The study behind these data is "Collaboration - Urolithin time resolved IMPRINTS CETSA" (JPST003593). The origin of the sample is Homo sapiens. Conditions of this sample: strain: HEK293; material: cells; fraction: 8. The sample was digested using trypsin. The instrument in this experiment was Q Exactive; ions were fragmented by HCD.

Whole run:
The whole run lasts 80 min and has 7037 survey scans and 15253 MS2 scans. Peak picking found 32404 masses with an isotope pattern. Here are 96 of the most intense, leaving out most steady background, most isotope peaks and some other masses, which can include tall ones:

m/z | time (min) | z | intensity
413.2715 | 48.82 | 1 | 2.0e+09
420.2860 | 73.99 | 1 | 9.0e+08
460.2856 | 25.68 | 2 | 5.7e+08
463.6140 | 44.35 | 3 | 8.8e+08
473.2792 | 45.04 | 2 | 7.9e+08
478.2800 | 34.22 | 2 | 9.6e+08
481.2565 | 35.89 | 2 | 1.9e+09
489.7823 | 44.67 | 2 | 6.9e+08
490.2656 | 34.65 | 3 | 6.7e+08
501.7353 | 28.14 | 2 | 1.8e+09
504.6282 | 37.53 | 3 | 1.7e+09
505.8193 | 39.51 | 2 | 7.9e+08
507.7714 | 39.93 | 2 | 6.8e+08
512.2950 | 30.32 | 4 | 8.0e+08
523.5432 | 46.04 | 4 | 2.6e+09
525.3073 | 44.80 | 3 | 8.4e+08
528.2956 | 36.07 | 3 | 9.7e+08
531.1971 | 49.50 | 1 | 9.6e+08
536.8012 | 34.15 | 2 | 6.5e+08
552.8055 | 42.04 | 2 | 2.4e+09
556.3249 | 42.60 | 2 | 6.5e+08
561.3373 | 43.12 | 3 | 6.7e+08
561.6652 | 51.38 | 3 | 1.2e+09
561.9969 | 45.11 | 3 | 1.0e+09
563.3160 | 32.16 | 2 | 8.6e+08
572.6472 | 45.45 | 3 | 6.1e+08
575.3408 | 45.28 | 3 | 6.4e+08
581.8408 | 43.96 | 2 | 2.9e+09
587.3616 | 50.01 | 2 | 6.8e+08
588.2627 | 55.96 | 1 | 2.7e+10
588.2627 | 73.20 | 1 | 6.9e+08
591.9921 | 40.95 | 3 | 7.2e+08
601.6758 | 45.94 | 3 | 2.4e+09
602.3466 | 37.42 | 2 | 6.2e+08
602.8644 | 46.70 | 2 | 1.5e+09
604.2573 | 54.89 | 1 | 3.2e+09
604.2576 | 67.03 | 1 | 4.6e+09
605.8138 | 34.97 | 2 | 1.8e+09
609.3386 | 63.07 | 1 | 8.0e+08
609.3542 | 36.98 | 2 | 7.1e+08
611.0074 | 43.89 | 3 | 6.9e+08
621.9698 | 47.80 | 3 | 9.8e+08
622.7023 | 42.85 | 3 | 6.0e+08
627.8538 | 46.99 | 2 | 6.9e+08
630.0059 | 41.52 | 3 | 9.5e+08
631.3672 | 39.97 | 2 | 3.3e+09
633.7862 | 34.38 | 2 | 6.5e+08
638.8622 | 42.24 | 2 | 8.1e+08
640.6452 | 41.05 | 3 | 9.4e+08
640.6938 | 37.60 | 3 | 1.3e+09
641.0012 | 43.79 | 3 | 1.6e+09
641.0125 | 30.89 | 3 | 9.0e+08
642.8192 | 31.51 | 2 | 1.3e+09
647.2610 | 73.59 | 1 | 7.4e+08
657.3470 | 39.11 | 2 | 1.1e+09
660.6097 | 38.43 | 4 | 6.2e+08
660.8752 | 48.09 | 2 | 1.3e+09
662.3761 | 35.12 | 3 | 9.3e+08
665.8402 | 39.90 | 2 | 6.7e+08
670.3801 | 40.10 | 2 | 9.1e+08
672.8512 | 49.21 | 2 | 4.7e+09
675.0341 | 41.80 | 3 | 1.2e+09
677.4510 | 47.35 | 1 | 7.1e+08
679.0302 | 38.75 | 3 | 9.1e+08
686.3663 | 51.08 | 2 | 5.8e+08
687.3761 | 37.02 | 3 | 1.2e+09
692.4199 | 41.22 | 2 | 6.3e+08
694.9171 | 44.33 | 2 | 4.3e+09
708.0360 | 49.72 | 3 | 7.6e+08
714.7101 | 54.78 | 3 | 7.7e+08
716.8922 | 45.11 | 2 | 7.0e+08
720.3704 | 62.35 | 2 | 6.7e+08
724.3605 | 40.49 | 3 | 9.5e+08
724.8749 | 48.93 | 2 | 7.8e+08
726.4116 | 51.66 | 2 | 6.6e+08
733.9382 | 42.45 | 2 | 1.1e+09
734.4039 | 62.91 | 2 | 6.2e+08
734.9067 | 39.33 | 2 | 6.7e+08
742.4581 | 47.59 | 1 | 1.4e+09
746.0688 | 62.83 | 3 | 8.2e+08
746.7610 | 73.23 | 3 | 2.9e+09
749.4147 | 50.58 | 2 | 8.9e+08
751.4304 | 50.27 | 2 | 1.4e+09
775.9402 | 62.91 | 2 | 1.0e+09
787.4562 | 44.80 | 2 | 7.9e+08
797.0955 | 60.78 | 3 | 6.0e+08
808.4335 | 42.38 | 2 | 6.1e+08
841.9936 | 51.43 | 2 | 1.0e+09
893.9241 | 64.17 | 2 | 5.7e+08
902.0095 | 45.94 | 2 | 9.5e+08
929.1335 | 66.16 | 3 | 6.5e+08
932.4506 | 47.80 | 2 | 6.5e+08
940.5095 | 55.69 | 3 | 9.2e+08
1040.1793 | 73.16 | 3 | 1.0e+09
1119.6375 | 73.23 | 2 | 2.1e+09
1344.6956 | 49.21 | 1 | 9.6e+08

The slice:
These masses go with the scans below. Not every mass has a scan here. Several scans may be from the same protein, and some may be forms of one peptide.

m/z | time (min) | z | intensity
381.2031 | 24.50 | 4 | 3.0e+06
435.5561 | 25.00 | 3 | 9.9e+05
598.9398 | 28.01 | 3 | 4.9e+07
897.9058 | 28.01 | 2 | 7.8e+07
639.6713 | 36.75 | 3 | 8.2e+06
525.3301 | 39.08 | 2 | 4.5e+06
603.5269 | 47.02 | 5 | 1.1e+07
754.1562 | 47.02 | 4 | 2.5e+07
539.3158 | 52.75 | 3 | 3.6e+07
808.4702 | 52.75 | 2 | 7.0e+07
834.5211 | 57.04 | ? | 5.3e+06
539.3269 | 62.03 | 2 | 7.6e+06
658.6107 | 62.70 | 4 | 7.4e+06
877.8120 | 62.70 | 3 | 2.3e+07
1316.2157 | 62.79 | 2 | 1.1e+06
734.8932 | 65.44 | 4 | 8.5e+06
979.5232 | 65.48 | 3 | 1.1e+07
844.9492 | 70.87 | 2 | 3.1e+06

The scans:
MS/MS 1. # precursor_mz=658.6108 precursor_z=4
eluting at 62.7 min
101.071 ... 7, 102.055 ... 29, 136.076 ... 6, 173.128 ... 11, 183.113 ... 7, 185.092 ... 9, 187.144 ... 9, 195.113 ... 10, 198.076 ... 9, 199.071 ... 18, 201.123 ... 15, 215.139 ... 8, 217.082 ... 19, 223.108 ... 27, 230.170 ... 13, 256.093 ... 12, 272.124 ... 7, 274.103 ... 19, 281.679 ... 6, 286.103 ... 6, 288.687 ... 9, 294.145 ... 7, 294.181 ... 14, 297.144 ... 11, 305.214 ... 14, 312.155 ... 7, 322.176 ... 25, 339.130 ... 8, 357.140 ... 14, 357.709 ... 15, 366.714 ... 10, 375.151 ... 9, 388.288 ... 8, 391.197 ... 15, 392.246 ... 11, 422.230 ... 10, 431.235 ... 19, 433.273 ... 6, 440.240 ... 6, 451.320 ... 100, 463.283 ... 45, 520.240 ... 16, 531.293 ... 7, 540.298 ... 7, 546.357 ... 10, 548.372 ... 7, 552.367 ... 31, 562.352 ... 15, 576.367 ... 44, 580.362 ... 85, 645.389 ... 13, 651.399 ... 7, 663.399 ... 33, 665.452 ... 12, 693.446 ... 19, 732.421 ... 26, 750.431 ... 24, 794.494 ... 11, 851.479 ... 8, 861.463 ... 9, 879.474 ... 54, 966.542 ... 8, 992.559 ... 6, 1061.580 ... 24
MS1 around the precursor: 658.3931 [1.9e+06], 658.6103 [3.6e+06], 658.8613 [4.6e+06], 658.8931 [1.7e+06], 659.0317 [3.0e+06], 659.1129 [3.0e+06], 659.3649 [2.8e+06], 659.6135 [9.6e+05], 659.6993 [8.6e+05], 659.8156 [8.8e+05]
Peaks accounted for: 451.320 [y1]; 580.362 [y2]; 693.446 [y3]; 794.494 [y4]; 966.542 [y6]; 392.246 [b1]; 463.283 [b2]; 576.367 [b3]; 663.399 [b4]; 750.431 [b5]; 879.474 [b6]; 992.559 [b7]; 562.352 [y2-H2O]; 281.679 [y2-H2O²⁺]; 645.389 [b4-H2O]; 732.421 [b5-H2O]; 861.463 [b6-H2O]; 1061.580 [b8-H2O]; 548.372 [a3]; 851.479 [a6]; 173.128 [LS-CO internal]; 183.113 [LS-H2O internal]; 187.144 [TL-CO internal]; 199.071 [SE-H2O internal]; 201.123 [LS internal]; 215.139 [TL internal]; 217.082 [SE internal]; 256.093 [GDT-H2O internal]; 272.124 [VGD internal]; 274.103 [GDT internal]; 375.151 [GDTT internal]; 102.055 [immonium E]; 305.214 [whole tag]
Ranking:
  (tmtpro)-SALSSELSLVGDTTGDTLEK(tmtpro)	almost certain

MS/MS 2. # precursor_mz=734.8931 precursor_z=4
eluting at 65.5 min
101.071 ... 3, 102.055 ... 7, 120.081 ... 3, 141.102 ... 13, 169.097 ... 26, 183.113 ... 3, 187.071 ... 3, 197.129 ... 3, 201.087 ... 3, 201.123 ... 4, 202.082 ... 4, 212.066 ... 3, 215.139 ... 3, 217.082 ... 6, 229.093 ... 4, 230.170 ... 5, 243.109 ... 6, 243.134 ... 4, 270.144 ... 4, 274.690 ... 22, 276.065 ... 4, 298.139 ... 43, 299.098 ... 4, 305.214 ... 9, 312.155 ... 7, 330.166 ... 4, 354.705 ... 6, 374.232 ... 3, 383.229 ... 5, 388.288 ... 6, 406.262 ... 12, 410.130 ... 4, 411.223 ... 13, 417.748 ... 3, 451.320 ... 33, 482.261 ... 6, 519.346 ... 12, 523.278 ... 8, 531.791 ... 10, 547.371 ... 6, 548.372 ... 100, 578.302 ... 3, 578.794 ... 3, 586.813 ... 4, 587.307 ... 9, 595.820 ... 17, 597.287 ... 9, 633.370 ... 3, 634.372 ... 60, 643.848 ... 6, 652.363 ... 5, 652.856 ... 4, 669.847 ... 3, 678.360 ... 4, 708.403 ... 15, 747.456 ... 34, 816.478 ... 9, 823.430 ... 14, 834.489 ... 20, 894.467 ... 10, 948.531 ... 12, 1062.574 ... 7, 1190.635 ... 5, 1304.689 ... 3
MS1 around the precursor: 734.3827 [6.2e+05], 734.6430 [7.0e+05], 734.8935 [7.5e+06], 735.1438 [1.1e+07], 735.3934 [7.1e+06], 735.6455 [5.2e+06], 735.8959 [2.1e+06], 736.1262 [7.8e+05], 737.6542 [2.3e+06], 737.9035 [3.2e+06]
Peaks accounted for: 451.320 [y1]; 548.372 [y2]; 274.690 [y2²⁺]; 708.403 [y3]; 354.705 [y3²⁺]; 823.430 [y4]; 894.467 [y5]; 1304.689 [y9]; 406.262 [b1]; 519.346 [b2]; 634.372 [b3]; 747.456 [b4]; 834.489 [b5]; 948.531 [b6]; 1062.574 [b7]; 1190.635 [b8]; 816.478 [b5-H2O]; 141.102 [PA-CO internal]; 169.097 [PA internal]; 183.113 [LS-H2O internal]; 187.071 [AD internal]; 201.087 [AE internal]; 201.123 [LS internal]; 202.082 [SN internal]; 215.139 [EI-CO internal]; 217.082 [SE internal]; 229.093 [NN internal]; 243.109 [NQ internal]; 243.134 [EI internal]; 276.065 [DC(cam) internal]; 298.139 [PAE internal]; 312.155 [LSE-H2O internal]; 330.166 [LSE internal]; 411.223 [EIPA internal]; 482.261 [PAELA internal]; 597.287 [PAELAD internal]; 101.071 [immonium Q]; 102.055 [immonium E]; 305.214 [whole tag]
Ranking:
  (tmtpro)-TLDLSNNQLSEIPAELADC(cam)PK(tmtpro)	almost certain

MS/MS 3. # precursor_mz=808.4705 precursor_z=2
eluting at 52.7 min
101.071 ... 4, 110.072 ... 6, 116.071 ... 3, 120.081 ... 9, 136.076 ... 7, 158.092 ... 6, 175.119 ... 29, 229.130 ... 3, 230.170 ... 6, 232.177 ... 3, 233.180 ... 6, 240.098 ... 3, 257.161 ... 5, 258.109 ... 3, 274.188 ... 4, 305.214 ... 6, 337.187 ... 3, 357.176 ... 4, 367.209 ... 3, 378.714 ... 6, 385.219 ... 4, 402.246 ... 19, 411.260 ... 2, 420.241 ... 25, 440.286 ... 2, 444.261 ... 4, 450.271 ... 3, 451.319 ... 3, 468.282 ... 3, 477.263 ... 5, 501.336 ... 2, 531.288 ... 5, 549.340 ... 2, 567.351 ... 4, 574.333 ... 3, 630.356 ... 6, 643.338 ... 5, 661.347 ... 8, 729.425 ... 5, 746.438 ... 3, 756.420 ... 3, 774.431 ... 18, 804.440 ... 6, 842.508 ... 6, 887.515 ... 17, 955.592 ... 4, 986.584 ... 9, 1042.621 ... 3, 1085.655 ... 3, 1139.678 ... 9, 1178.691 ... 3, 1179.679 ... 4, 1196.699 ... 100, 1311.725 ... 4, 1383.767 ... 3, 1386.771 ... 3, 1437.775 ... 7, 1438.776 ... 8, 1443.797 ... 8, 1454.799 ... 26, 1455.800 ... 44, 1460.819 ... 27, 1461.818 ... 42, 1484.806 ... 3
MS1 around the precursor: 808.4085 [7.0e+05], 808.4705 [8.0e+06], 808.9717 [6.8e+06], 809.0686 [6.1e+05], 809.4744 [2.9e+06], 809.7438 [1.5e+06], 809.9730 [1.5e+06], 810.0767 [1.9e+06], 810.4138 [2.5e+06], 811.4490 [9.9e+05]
Peaks accounted for: 175.119 [y1]; 274.188 [y2]; 402.246 [y3]; 531.288 [y4]; 630.356 [y5]; 729.425 [y6]; 842.508 [y7]; 955.592 [y8]; 1042.621 [y9]; 1139.678 [y10]; 1196.699 [y11]; 420.241 [b1]; 477.263 [b2]; 661.347 [b4]; 774.431 [b5]; 887.515 [b6]; 986.584 [b7]; 1085.655 [b8]; 158.092 [y1-NH3]; 257.161 [y2-NH3]; 385.219 [y3-NH3]; 1178.691 [y11-H2O]; 1179.679 [y11-NH3]; 643.338 [b4-H2O]; 756.420 [b5-H2O]; 746.438 [a5]; 240.098 [EQ-H2O internal]; 258.109 [EQ internal]; 357.176 [VEQ internal]; 411.260 [PSLL internal]; 101.071 [immonium Q]; 305.214 [whole tag]
Ranking:
  (tmtpro)-DGPSLLVVEQVR	almost certain

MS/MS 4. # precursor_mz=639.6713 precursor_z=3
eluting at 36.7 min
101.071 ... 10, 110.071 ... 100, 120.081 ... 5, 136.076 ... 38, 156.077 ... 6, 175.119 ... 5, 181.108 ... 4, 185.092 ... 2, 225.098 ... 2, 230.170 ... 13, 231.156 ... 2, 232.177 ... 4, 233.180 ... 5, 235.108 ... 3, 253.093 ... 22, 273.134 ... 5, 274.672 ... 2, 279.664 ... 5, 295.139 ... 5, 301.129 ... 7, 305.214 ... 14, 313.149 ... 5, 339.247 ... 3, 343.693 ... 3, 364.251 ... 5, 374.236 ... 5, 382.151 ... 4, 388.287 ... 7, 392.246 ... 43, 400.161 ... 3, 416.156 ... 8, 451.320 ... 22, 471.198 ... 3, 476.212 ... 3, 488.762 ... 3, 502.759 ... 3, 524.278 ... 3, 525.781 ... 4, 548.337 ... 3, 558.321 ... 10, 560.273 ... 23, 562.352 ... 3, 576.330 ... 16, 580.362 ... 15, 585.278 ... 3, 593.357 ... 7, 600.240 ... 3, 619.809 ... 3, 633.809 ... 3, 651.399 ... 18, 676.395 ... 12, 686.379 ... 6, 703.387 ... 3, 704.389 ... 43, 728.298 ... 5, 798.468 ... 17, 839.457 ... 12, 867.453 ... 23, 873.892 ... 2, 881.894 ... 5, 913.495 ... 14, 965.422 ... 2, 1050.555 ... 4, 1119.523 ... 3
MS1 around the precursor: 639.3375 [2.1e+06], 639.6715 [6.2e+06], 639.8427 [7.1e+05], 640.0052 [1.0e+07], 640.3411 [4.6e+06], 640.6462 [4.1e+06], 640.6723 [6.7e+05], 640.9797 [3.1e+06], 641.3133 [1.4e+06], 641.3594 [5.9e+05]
Peaks accounted for: 451.320 [y1]; 580.362 [y2]; 651.399 [y3]; 798.468 [y4]; 913.495 [y5]; 1050.555 [y6]; 525.781 [y6²⁺]; 392.246 [b1]; 576.330 [b3]; 704.389 [b4]; 867.453 [b5]; 502.759 [b6²⁺]; 560.273 [b7²⁺]; 633.809 [b8²⁺]; 562.352 [y2-H2O]; 558.321 [b3-H2O]; 686.379 [b4-H2O]; 364.251 [a1]; 548.337 [a3]; 676.395 [a4]; 839.457 [a5]; 185.092 [PS internal]; 225.098 [HD-CO internal]; 253.093 [HD internal]; 273.134 [YH-CO internal]; 295.139 [PSQ-H2O internal]; 301.129 [YH internal]; 313.149 [PSQ internal]; 400.161 [HDF internal]; 416.156 [YHD internal]; 471.198 [HDFA internal]; 476.212 [PSQY internal]; 728.298 [PSQYHD internal]; 101.071 [immonium Q]; 110.071 [immonium H]; 120.081 [immonium F]; 136.076 [immonium Y]; 305.214 [whole tag]
Ranking:
  (tmtpro)-SPSQYHDFAEK(tmtpro)	almost certain

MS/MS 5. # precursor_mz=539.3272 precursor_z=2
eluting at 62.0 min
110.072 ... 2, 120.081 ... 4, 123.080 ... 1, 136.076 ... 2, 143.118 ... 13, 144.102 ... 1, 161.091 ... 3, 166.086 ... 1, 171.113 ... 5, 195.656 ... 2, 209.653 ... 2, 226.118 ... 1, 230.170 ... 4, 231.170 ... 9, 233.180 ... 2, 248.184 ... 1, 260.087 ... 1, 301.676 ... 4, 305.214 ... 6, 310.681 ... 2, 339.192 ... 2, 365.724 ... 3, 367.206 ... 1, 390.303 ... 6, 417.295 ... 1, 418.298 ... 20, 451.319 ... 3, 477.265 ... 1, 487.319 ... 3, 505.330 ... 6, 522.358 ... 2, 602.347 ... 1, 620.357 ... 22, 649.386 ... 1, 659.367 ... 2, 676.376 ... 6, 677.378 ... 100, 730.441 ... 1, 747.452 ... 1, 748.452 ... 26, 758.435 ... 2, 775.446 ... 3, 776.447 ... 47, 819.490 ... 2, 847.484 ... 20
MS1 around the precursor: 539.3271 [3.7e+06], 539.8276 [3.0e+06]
Peaks accounted for: 231.170 [y2]; 418.298 [b1]; 505.330 [b2]; 620.357 [b3]; 677.378 [b4]; 776.447 [b5]; 847.484 [b6]; 487.319 [b2-H2O]; 602.347 [b3-H2O]; 659.367 [b4-H2O]; 758.435 [b5-H2O]; 390.303 [a1]; 649.386 [a4]; 748.452 [a5]; 819.490 [a6]; 143.118 [VA-CO internal]; 171.113 [VA internal]; 260.087 [SDG internal]; 305.214 [whole tag]
Ranking:
  (tmtpro)-LSDGVAVL	almost certain

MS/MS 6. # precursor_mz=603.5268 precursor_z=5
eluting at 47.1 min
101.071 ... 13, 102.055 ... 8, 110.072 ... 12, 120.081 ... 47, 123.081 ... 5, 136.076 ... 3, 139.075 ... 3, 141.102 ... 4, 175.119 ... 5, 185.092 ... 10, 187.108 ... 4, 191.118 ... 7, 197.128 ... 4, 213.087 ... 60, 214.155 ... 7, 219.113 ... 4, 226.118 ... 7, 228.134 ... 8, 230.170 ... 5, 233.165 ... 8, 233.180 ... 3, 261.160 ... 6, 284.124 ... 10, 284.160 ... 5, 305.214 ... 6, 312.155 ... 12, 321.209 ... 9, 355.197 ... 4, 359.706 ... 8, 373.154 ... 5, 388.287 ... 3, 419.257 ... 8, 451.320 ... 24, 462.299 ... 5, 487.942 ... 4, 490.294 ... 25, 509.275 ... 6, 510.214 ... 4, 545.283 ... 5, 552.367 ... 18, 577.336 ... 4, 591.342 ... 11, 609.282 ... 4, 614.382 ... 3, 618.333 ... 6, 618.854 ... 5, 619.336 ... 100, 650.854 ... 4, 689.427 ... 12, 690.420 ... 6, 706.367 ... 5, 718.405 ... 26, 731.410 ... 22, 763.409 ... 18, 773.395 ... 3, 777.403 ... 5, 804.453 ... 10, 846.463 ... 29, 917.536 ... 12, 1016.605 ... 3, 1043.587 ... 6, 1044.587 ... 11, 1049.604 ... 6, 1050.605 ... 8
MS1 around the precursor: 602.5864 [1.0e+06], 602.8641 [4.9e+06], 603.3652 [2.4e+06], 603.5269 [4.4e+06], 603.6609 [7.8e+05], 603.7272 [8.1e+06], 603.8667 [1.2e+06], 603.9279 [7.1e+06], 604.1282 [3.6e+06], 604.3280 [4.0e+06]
Peaks accounted for: 451.320 [y1]; 552.367 [y2]; 689.427 [y3]; 804.453 [y4]; 917.536 [y5]; 1016.605 [y6]; 577.336 [y7²⁺]; 650.854 [y8²⁺]; 763.409 [y10²⁺]; 509.275 [y10³⁺]; 419.257 [b2]; 490.294 [b3]; 619.336 [b4]; 718.405 [b5]; 846.463 [b6]; 618.854 [y8-CH4SO²⁺]; 706.367 [y9-NH3²⁺]; 731.410 [y10-CH4SO²⁺]; 462.299 [a3]; 591.342 [a4]; 185.092 [PD-CO internal]; 191.118 [FA-CO internal]; 197.128 [VP internal]; 213.087 [PD internal]; 219.113 [FA internal]; 226.118 [PQ internal]; 228.134 [VQ internal]; 233.165 [IF-CO internal]; 261.160 [IF internal]; 284.124 [APD internal]; 312.155 [PDV internal]; 373.154 [PQM(ox) internal]; 510.214 [PQM(ox)H internal]; 609.282 [PQM(ox)HV internal]; 101.071 [immonium Q]; 102.055 [immonium E]; 110.072 [immonium H]; 120.081 [immonium F]; 305.214 [whole tag]
Ranking:
  (tmtpro)-GGAEVQIFAPDVPQM(ox)HVIDHTK(tmtpro)	almost certain

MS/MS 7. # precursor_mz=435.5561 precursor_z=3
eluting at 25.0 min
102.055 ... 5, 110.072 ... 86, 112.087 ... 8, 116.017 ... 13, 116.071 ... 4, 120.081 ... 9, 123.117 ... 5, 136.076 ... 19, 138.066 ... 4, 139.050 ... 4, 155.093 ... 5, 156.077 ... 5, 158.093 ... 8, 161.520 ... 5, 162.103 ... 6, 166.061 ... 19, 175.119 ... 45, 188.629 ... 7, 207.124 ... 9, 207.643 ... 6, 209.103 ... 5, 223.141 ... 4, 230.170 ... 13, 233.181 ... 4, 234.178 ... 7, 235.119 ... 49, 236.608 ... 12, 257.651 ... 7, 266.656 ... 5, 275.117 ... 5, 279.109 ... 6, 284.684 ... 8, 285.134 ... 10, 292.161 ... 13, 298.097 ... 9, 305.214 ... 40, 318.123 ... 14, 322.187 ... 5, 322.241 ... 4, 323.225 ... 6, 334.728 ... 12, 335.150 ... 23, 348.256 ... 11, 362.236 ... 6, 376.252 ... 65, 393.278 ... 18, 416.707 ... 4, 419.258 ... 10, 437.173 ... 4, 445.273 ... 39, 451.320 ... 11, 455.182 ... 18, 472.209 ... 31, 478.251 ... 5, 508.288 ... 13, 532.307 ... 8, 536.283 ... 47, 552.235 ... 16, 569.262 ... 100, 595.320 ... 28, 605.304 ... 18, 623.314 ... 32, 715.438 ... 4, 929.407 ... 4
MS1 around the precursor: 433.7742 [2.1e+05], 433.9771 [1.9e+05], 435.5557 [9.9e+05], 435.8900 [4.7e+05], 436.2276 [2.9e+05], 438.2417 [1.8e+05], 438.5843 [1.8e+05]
Peaks accounted for: 175.119 [y1]; 335.150 [y2]; 472.209 [y3]; 236.608 [y3²⁺]; 569.262 [y4]; 285.134 [y4²⁺]; 929.407 [y7]; 376.252 [b1]; 536.283 [b2]; 623.314 [b3]; 158.093 [y1-NH3]; 318.123 [y2-NH3]; 455.182 [y3-NH3]; 552.235 [y4-NH3]; 605.304 [b3-H2O]; 348.256 [a1]; 508.288 [a2]; 595.320 [a3]; 207.124 [PH-CO internal]; 235.119 [PH internal]; 298.097 [HC(cam) internal]; 110.072 [immonium H]; 112.087 [immonium R-NH3]; 305.214 [whole tag]
Ranking:
  (tmtpro)-AC(cam)SLPHC(cam)R	almost certain

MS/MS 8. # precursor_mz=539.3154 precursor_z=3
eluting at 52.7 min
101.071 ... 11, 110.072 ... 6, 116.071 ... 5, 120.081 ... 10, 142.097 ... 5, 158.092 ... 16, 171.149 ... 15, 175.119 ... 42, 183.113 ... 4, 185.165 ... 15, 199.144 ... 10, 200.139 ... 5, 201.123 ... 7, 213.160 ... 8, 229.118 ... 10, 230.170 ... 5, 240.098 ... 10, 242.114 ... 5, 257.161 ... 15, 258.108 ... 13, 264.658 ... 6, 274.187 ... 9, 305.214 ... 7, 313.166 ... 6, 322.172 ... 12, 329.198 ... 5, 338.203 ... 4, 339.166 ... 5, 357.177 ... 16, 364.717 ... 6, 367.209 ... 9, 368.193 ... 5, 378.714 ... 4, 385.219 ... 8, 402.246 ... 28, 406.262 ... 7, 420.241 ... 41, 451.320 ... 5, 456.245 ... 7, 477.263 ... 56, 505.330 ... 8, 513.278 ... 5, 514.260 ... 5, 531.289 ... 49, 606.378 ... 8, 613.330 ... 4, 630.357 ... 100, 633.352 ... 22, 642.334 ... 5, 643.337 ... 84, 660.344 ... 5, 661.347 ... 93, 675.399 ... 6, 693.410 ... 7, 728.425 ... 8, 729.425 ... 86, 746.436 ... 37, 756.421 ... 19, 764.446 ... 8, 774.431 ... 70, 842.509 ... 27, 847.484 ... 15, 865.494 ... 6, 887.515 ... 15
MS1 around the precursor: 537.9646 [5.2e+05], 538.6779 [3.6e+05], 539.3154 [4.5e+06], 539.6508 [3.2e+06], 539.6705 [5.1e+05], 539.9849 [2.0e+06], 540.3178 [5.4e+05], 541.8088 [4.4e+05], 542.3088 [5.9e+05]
Same neutral mass as scan 3, in a different charge state and at about the same time. Recurring here: that scan's b6, y1, y2, y3, y4, y5, y6 and y7.
Peaks accounted for: 175.119 [y1]; 274.187 [y2]; 402.246 [y3]; 531.289 [y4]; 630.357 [y5]; 729.425 [y6]; 842.509 [y7]; 420.241 [b1]; 477.263 [b2]; 661.347 [b4]; 774.431 [b5]; 887.515 [b6]; 158.092 [y1-NH3]; 257.161 [y2-NH3]; 385.219 [y3-NH3]; 513.278 [y4-H2O]; 514.260 [y4-NH3]; 613.330 [y5-NH3]; 643.337 [b4-H2O]; 756.421 [b5-H2O]; 633.352 [a4]; 746.436 [a5]; 171.149 [VV-CO internal]; 183.113 [SL-H2O internal]; 185.165 [LV-CO internal]; 199.144 [VV internal]; 201.123 [SL internal]; 213.160 [LV internal]; 229.118 [VE internal]; 240.098 [EQ-H2O internal]; 242.114 [GPS internal]; 258.108 [EQ internal]; 339.166 [VEQ-H2O internal]; 357.177 [VEQ internal]; 456.245 [VVEQ internal]; 101.071 [immonium Q]; 305.214 [whole tag]
Ranking:
  (tmtpro)-DGPSLLVVEQVR	almost certain

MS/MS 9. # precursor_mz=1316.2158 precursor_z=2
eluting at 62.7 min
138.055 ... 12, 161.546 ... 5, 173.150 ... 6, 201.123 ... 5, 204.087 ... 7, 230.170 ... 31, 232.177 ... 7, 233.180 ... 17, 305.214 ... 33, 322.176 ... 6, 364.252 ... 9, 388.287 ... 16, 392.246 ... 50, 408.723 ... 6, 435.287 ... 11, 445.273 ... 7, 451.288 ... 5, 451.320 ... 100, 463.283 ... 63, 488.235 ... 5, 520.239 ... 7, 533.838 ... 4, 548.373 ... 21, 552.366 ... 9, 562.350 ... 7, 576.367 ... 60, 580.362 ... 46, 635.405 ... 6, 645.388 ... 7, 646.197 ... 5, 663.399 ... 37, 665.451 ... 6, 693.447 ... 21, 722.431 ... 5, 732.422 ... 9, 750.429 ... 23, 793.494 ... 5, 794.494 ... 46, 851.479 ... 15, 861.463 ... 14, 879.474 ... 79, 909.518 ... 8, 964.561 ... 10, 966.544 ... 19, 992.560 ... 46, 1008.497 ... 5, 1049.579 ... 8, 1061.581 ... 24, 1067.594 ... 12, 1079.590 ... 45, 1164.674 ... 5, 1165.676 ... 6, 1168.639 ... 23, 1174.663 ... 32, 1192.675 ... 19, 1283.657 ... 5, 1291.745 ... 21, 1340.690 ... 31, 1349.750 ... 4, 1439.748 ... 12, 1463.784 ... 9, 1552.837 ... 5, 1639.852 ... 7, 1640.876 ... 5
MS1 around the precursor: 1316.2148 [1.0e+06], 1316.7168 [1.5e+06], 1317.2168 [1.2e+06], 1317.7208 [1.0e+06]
The same neutral mass as scan 1, at another charge and at about the same time. The peaks in common include that scan's b5, b6, b7, y1, y2, y3, y4 and y6.
Peaks accounted for: 451.320 [y1]; 580.362 [y2]; 693.447 [y3]; 794.494 [y4]; 909.518 [y5]; 966.544 [y6]; 1067.594 [y7]; 1168.639 [y8]; 1283.657 [y9]; 1340.690 [y10]; 1439.748 [y11]; 1552.837 [y12]; 392.246 [b1]; 463.283 [b2]; 576.367 [b3]; 663.399 [b4]; 750.429 [b5]; 879.474 [b6]; 992.560 [b7]; 1079.590 [b8]; 1192.675 [b9]; 1291.745 [b10]; 1463.784 [b12]; 562.350 [y2-H2O]; 1049.579 [y7-H2O]; 445.273 [b2-H2O]; 645.388 [b4-H2O]; 732.422 [b5-H2O]; 861.463 [b6-H2O]; 1061.581 [b8-H2O]; 1174.663 [b9-H2O]; 364.252 [a1]; 435.287 [a2]; 548.373 [a3]; 635.405 [a4]; 851.479 [a6]; 964.561 [a7]; 1164.674 [a9]; 201.123 [LS internal]; 305.214 [whole tag]; 1165.676 [a9 iso1]
Ranking:
  (tmtpro)-SALSSELSLVGDTTGDTLEK(tmtpro)	almost certain

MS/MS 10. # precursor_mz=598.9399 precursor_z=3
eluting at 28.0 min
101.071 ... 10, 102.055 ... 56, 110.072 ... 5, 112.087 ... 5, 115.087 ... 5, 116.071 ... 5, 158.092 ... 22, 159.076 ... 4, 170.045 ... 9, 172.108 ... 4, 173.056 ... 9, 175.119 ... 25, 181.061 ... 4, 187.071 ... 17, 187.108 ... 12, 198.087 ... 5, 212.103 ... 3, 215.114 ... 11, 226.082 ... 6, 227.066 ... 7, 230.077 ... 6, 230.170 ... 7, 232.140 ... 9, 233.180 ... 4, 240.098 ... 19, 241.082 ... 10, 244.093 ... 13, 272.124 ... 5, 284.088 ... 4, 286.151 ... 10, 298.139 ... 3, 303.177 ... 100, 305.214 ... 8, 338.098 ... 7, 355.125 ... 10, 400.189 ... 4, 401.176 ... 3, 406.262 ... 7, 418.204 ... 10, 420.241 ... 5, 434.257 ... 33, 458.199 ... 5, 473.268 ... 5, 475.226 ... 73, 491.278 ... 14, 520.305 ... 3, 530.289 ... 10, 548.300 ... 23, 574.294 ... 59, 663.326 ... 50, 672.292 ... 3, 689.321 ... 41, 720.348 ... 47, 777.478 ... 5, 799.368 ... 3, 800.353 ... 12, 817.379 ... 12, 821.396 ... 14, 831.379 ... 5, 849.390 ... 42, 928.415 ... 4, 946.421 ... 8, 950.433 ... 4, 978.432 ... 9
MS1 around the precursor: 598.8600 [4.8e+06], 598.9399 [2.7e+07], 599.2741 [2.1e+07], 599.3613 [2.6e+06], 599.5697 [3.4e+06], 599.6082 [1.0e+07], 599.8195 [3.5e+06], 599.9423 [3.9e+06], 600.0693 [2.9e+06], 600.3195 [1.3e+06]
Peaks accounted for: 175.119 [y1]; 232.140 [y2]; 303.177 [y3]; 418.204 [y4]; 475.226 [y5]; 574.294 [y6]; 689.321 [y7]; 817.379 [y8]; 946.421 [y9]; 434.257 [b1]; 491.278 [b2]; 548.300 [b3]; 663.326 [b4]; 720.348 [b5]; 849.390 [b6]; 978.432 [b7]; 158.092 [y1-NH3]; 215.114 [y2-NH3]; 286.151 [y3-NH3]; 401.176 [y4-NH3]; 458.199 [y5-NH3]; 672.292 [y7-NH3]; 799.368 [y8-H2O]; 800.353 [y8-NH3]; 928.415 [y9-H2O]; 473.268 [b2-H2O]; 530.289 [b3-H2O]; 831.379 [b6-H2O]; 406.262 [a1]; 520.305 [a3]; 821.396 [a6]; 950.433 [a7]; 159.076 [GE-CO internal]; 173.056 [GD internal]; 187.071 [GE internal]; 230.077 [GGD internal]; 244.093 [QD internal]; 272.124 [DVG internal]; 101.071 [immonium Q]; 102.055 [immonium E]; 112.087 [immonium R-NH3]; 305.214 [whole tag]
Ranking:
  (tmtpro)-EGGDGEEQDVGDAGR	almost certain

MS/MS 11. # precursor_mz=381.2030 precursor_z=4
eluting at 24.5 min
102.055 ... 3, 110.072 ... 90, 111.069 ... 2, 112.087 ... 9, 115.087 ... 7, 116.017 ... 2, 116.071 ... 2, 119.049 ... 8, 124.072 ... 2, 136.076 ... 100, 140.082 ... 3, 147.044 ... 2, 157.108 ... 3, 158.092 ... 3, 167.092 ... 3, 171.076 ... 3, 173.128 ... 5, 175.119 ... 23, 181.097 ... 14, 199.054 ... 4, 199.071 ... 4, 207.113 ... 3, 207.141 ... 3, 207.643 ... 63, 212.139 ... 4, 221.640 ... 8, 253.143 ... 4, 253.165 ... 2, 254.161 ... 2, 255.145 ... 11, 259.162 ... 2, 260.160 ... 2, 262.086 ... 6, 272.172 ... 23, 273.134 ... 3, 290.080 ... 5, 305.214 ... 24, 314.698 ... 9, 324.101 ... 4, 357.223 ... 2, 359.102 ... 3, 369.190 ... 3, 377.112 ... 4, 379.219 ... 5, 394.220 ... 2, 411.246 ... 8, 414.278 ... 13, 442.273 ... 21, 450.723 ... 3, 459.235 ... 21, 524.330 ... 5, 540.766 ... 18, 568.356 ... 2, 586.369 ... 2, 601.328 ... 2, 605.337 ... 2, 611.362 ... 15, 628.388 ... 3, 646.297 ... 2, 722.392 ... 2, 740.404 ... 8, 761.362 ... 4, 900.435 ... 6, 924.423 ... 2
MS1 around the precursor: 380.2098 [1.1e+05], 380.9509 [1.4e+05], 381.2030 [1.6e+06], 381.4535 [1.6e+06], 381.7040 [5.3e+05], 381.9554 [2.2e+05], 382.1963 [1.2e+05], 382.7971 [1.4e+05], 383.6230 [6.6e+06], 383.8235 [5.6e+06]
Peaks accounted for: 175.119 [y1]; 272.172 [y2]; 628.388 [y5]; 314.698 [y5²⁺]; 379.219 [y6²⁺]; 459.235 [y7²⁺]; 540.766 [y8²⁺]; 442.273 [b1]; 221.640 [b1²⁺]; 605.337 [b2]; 157.108 [y1-H2O]; 158.092 [y1-NH3]; 254.161 [y2-H2O]; 255.145 [y2-NH3]; 411.246 [y3-NH3]; 524.330 [y4-NH3]; 611.362 [y5-NH3]; 740.404 [y6-NH3]; 900.435 [y7-NH3]; 450.723 [y7-NH3²⁺]; 414.278 [a1]; 262.086 [C(cam)E-CO internal]; 290.080 [C(cam)E internal]; 324.101 [YC(cam) internal]; 357.223 [SLR internal]; 359.102 [C(cam)ES-H2O internal]; 377.112 [C(cam)ES internal]; 102.055 [immonium E]; 110.072 [immonium H]; 112.087 [immonium R-NH3]; 136.076 [immonium Y]; 305.214 [whole tag]
Ranking:
  (tmtpro)-HYC(cam)ESLRPR	almost certain

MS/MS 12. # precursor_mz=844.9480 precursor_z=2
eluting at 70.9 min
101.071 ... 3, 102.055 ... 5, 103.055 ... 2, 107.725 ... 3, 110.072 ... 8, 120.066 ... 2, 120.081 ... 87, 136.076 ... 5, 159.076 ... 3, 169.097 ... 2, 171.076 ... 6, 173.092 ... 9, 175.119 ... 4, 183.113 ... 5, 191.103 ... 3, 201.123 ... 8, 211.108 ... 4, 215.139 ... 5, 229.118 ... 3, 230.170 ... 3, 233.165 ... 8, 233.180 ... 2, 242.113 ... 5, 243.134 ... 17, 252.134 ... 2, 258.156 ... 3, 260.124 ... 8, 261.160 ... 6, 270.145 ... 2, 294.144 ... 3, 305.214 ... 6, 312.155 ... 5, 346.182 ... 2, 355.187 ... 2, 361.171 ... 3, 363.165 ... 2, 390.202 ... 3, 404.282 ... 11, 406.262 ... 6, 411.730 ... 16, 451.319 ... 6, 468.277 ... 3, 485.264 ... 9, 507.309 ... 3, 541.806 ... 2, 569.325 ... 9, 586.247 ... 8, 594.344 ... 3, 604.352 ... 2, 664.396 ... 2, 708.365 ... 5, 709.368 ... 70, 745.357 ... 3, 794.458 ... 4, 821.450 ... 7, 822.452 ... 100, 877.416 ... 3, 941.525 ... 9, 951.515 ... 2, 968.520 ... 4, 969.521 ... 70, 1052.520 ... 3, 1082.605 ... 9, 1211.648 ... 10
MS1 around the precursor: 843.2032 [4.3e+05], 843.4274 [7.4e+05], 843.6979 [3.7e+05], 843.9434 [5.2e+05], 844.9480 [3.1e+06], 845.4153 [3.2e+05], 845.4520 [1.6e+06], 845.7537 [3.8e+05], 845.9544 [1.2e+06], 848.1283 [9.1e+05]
Peaks accounted for: 120.066 [y1]; 191.103 [y2]; 406.262 [b1]; 507.309 [b2]; 594.344 [b3]; 709.368 [b4]; 822.452 [b5]; 969.521 [b6]; 1082.605 [b7]; 1211.648 [b8]; 102.055 [y1-H2O]; 173.092 [y2-H2O]; 260.124 [y3-H2O]; 361.171 [y4-H2O]; 951.515 [b6-H2O]; 794.458 [a5]; 941.525 [a6]; 159.076 [SA internal]; 183.113 [VT-H2O internal]; 201.123 [VT internal]; 215.139 [LE-CO internal]; 229.118 [DL internal]; 233.165 [LF-CO internal]; 243.134 [LE internal]; 261.160 [LF internal]; 390.202 [FLE internal]; 120.081 [immonium F]; 305.214 [whole tag]
Ranking:
  (tmtpro)-TTSDLFLEVTSAT	almost certain

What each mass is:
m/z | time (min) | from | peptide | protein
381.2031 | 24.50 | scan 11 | (tmtpro)-HYC(cam)ESLRPR | LMCD1
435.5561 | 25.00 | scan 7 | (tmtpro)-AC(cam)SLPHC(cam)R | CREBBP
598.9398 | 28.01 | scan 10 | (tmtpro)-EGGDGEEQDVGDAGR | LRRC47
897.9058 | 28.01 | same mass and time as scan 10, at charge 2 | (tmtpro)-EGGDGEEQDVGDAGR | LRRC47
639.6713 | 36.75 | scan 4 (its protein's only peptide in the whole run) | (tmtpro)-SPSQYHDFAEK(tmtpro) | TCF20 (rests on one peptide)
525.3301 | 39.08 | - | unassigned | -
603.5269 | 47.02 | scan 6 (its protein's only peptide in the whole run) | (tmtpro)-GGAEVQIFAPDVPQM(ox)HVIDHTK(tmtpro) | GATD3 (rests on one peptide)
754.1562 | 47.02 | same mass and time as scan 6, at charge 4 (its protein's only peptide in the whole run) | (tmtpro)-GGAEVQIFAPDVPQM(ox)HVIDHTK(tmtpro) | GATD3 (rests on one peptide)
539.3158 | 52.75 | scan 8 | (tmtpro)-DGPSLLVVEQVR | LRRC47
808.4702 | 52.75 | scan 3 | (tmtpro)-DGPSLLVVEQVR | LRRC47
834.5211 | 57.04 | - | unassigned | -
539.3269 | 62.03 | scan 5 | (tmtpro)-LSDGVAVL | HSPD1
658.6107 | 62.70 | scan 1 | (tmtpro)-SALSSELSLVGDTTGDTLEK(tmtpro) | CREBBP
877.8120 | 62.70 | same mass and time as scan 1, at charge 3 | (tmtpro)-SALSSELSLVGDTTGDTLEK(tmtpro) | CREBBP
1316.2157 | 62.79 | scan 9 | (tmtpro)-SALSSELSLVGDTTGDTLEK(tmtpro) | CREBBP
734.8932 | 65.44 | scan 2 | (tmtpro)-TLDLSNNQLSEIPAELADC(cam)PK(tmtpro) | LRRC47
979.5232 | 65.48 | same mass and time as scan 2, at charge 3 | (tmtpro)-TLDLSNNQLSEIPAELADC(cam)PK(tmtpro) | LRRC47
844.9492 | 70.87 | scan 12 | (tmtpro)-TTSDLFLEVTSAT | LRRC47

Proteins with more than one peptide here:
- Scans 1, 7 and 9: 2 peptides of CREB-binding protein (CREBBP, Q92793). These scans cover residues 379-386 and 2418-2437 of its 2442 residues.
- Scans 2, 3, 8, 10 and 12: 4 peptides of Leucine-rich repeat-containing protein 47 (LRRC47, Q8N1G4). These scans cover residues 206-226, 292-306, 475-487 and 543-554 of its 583 residues.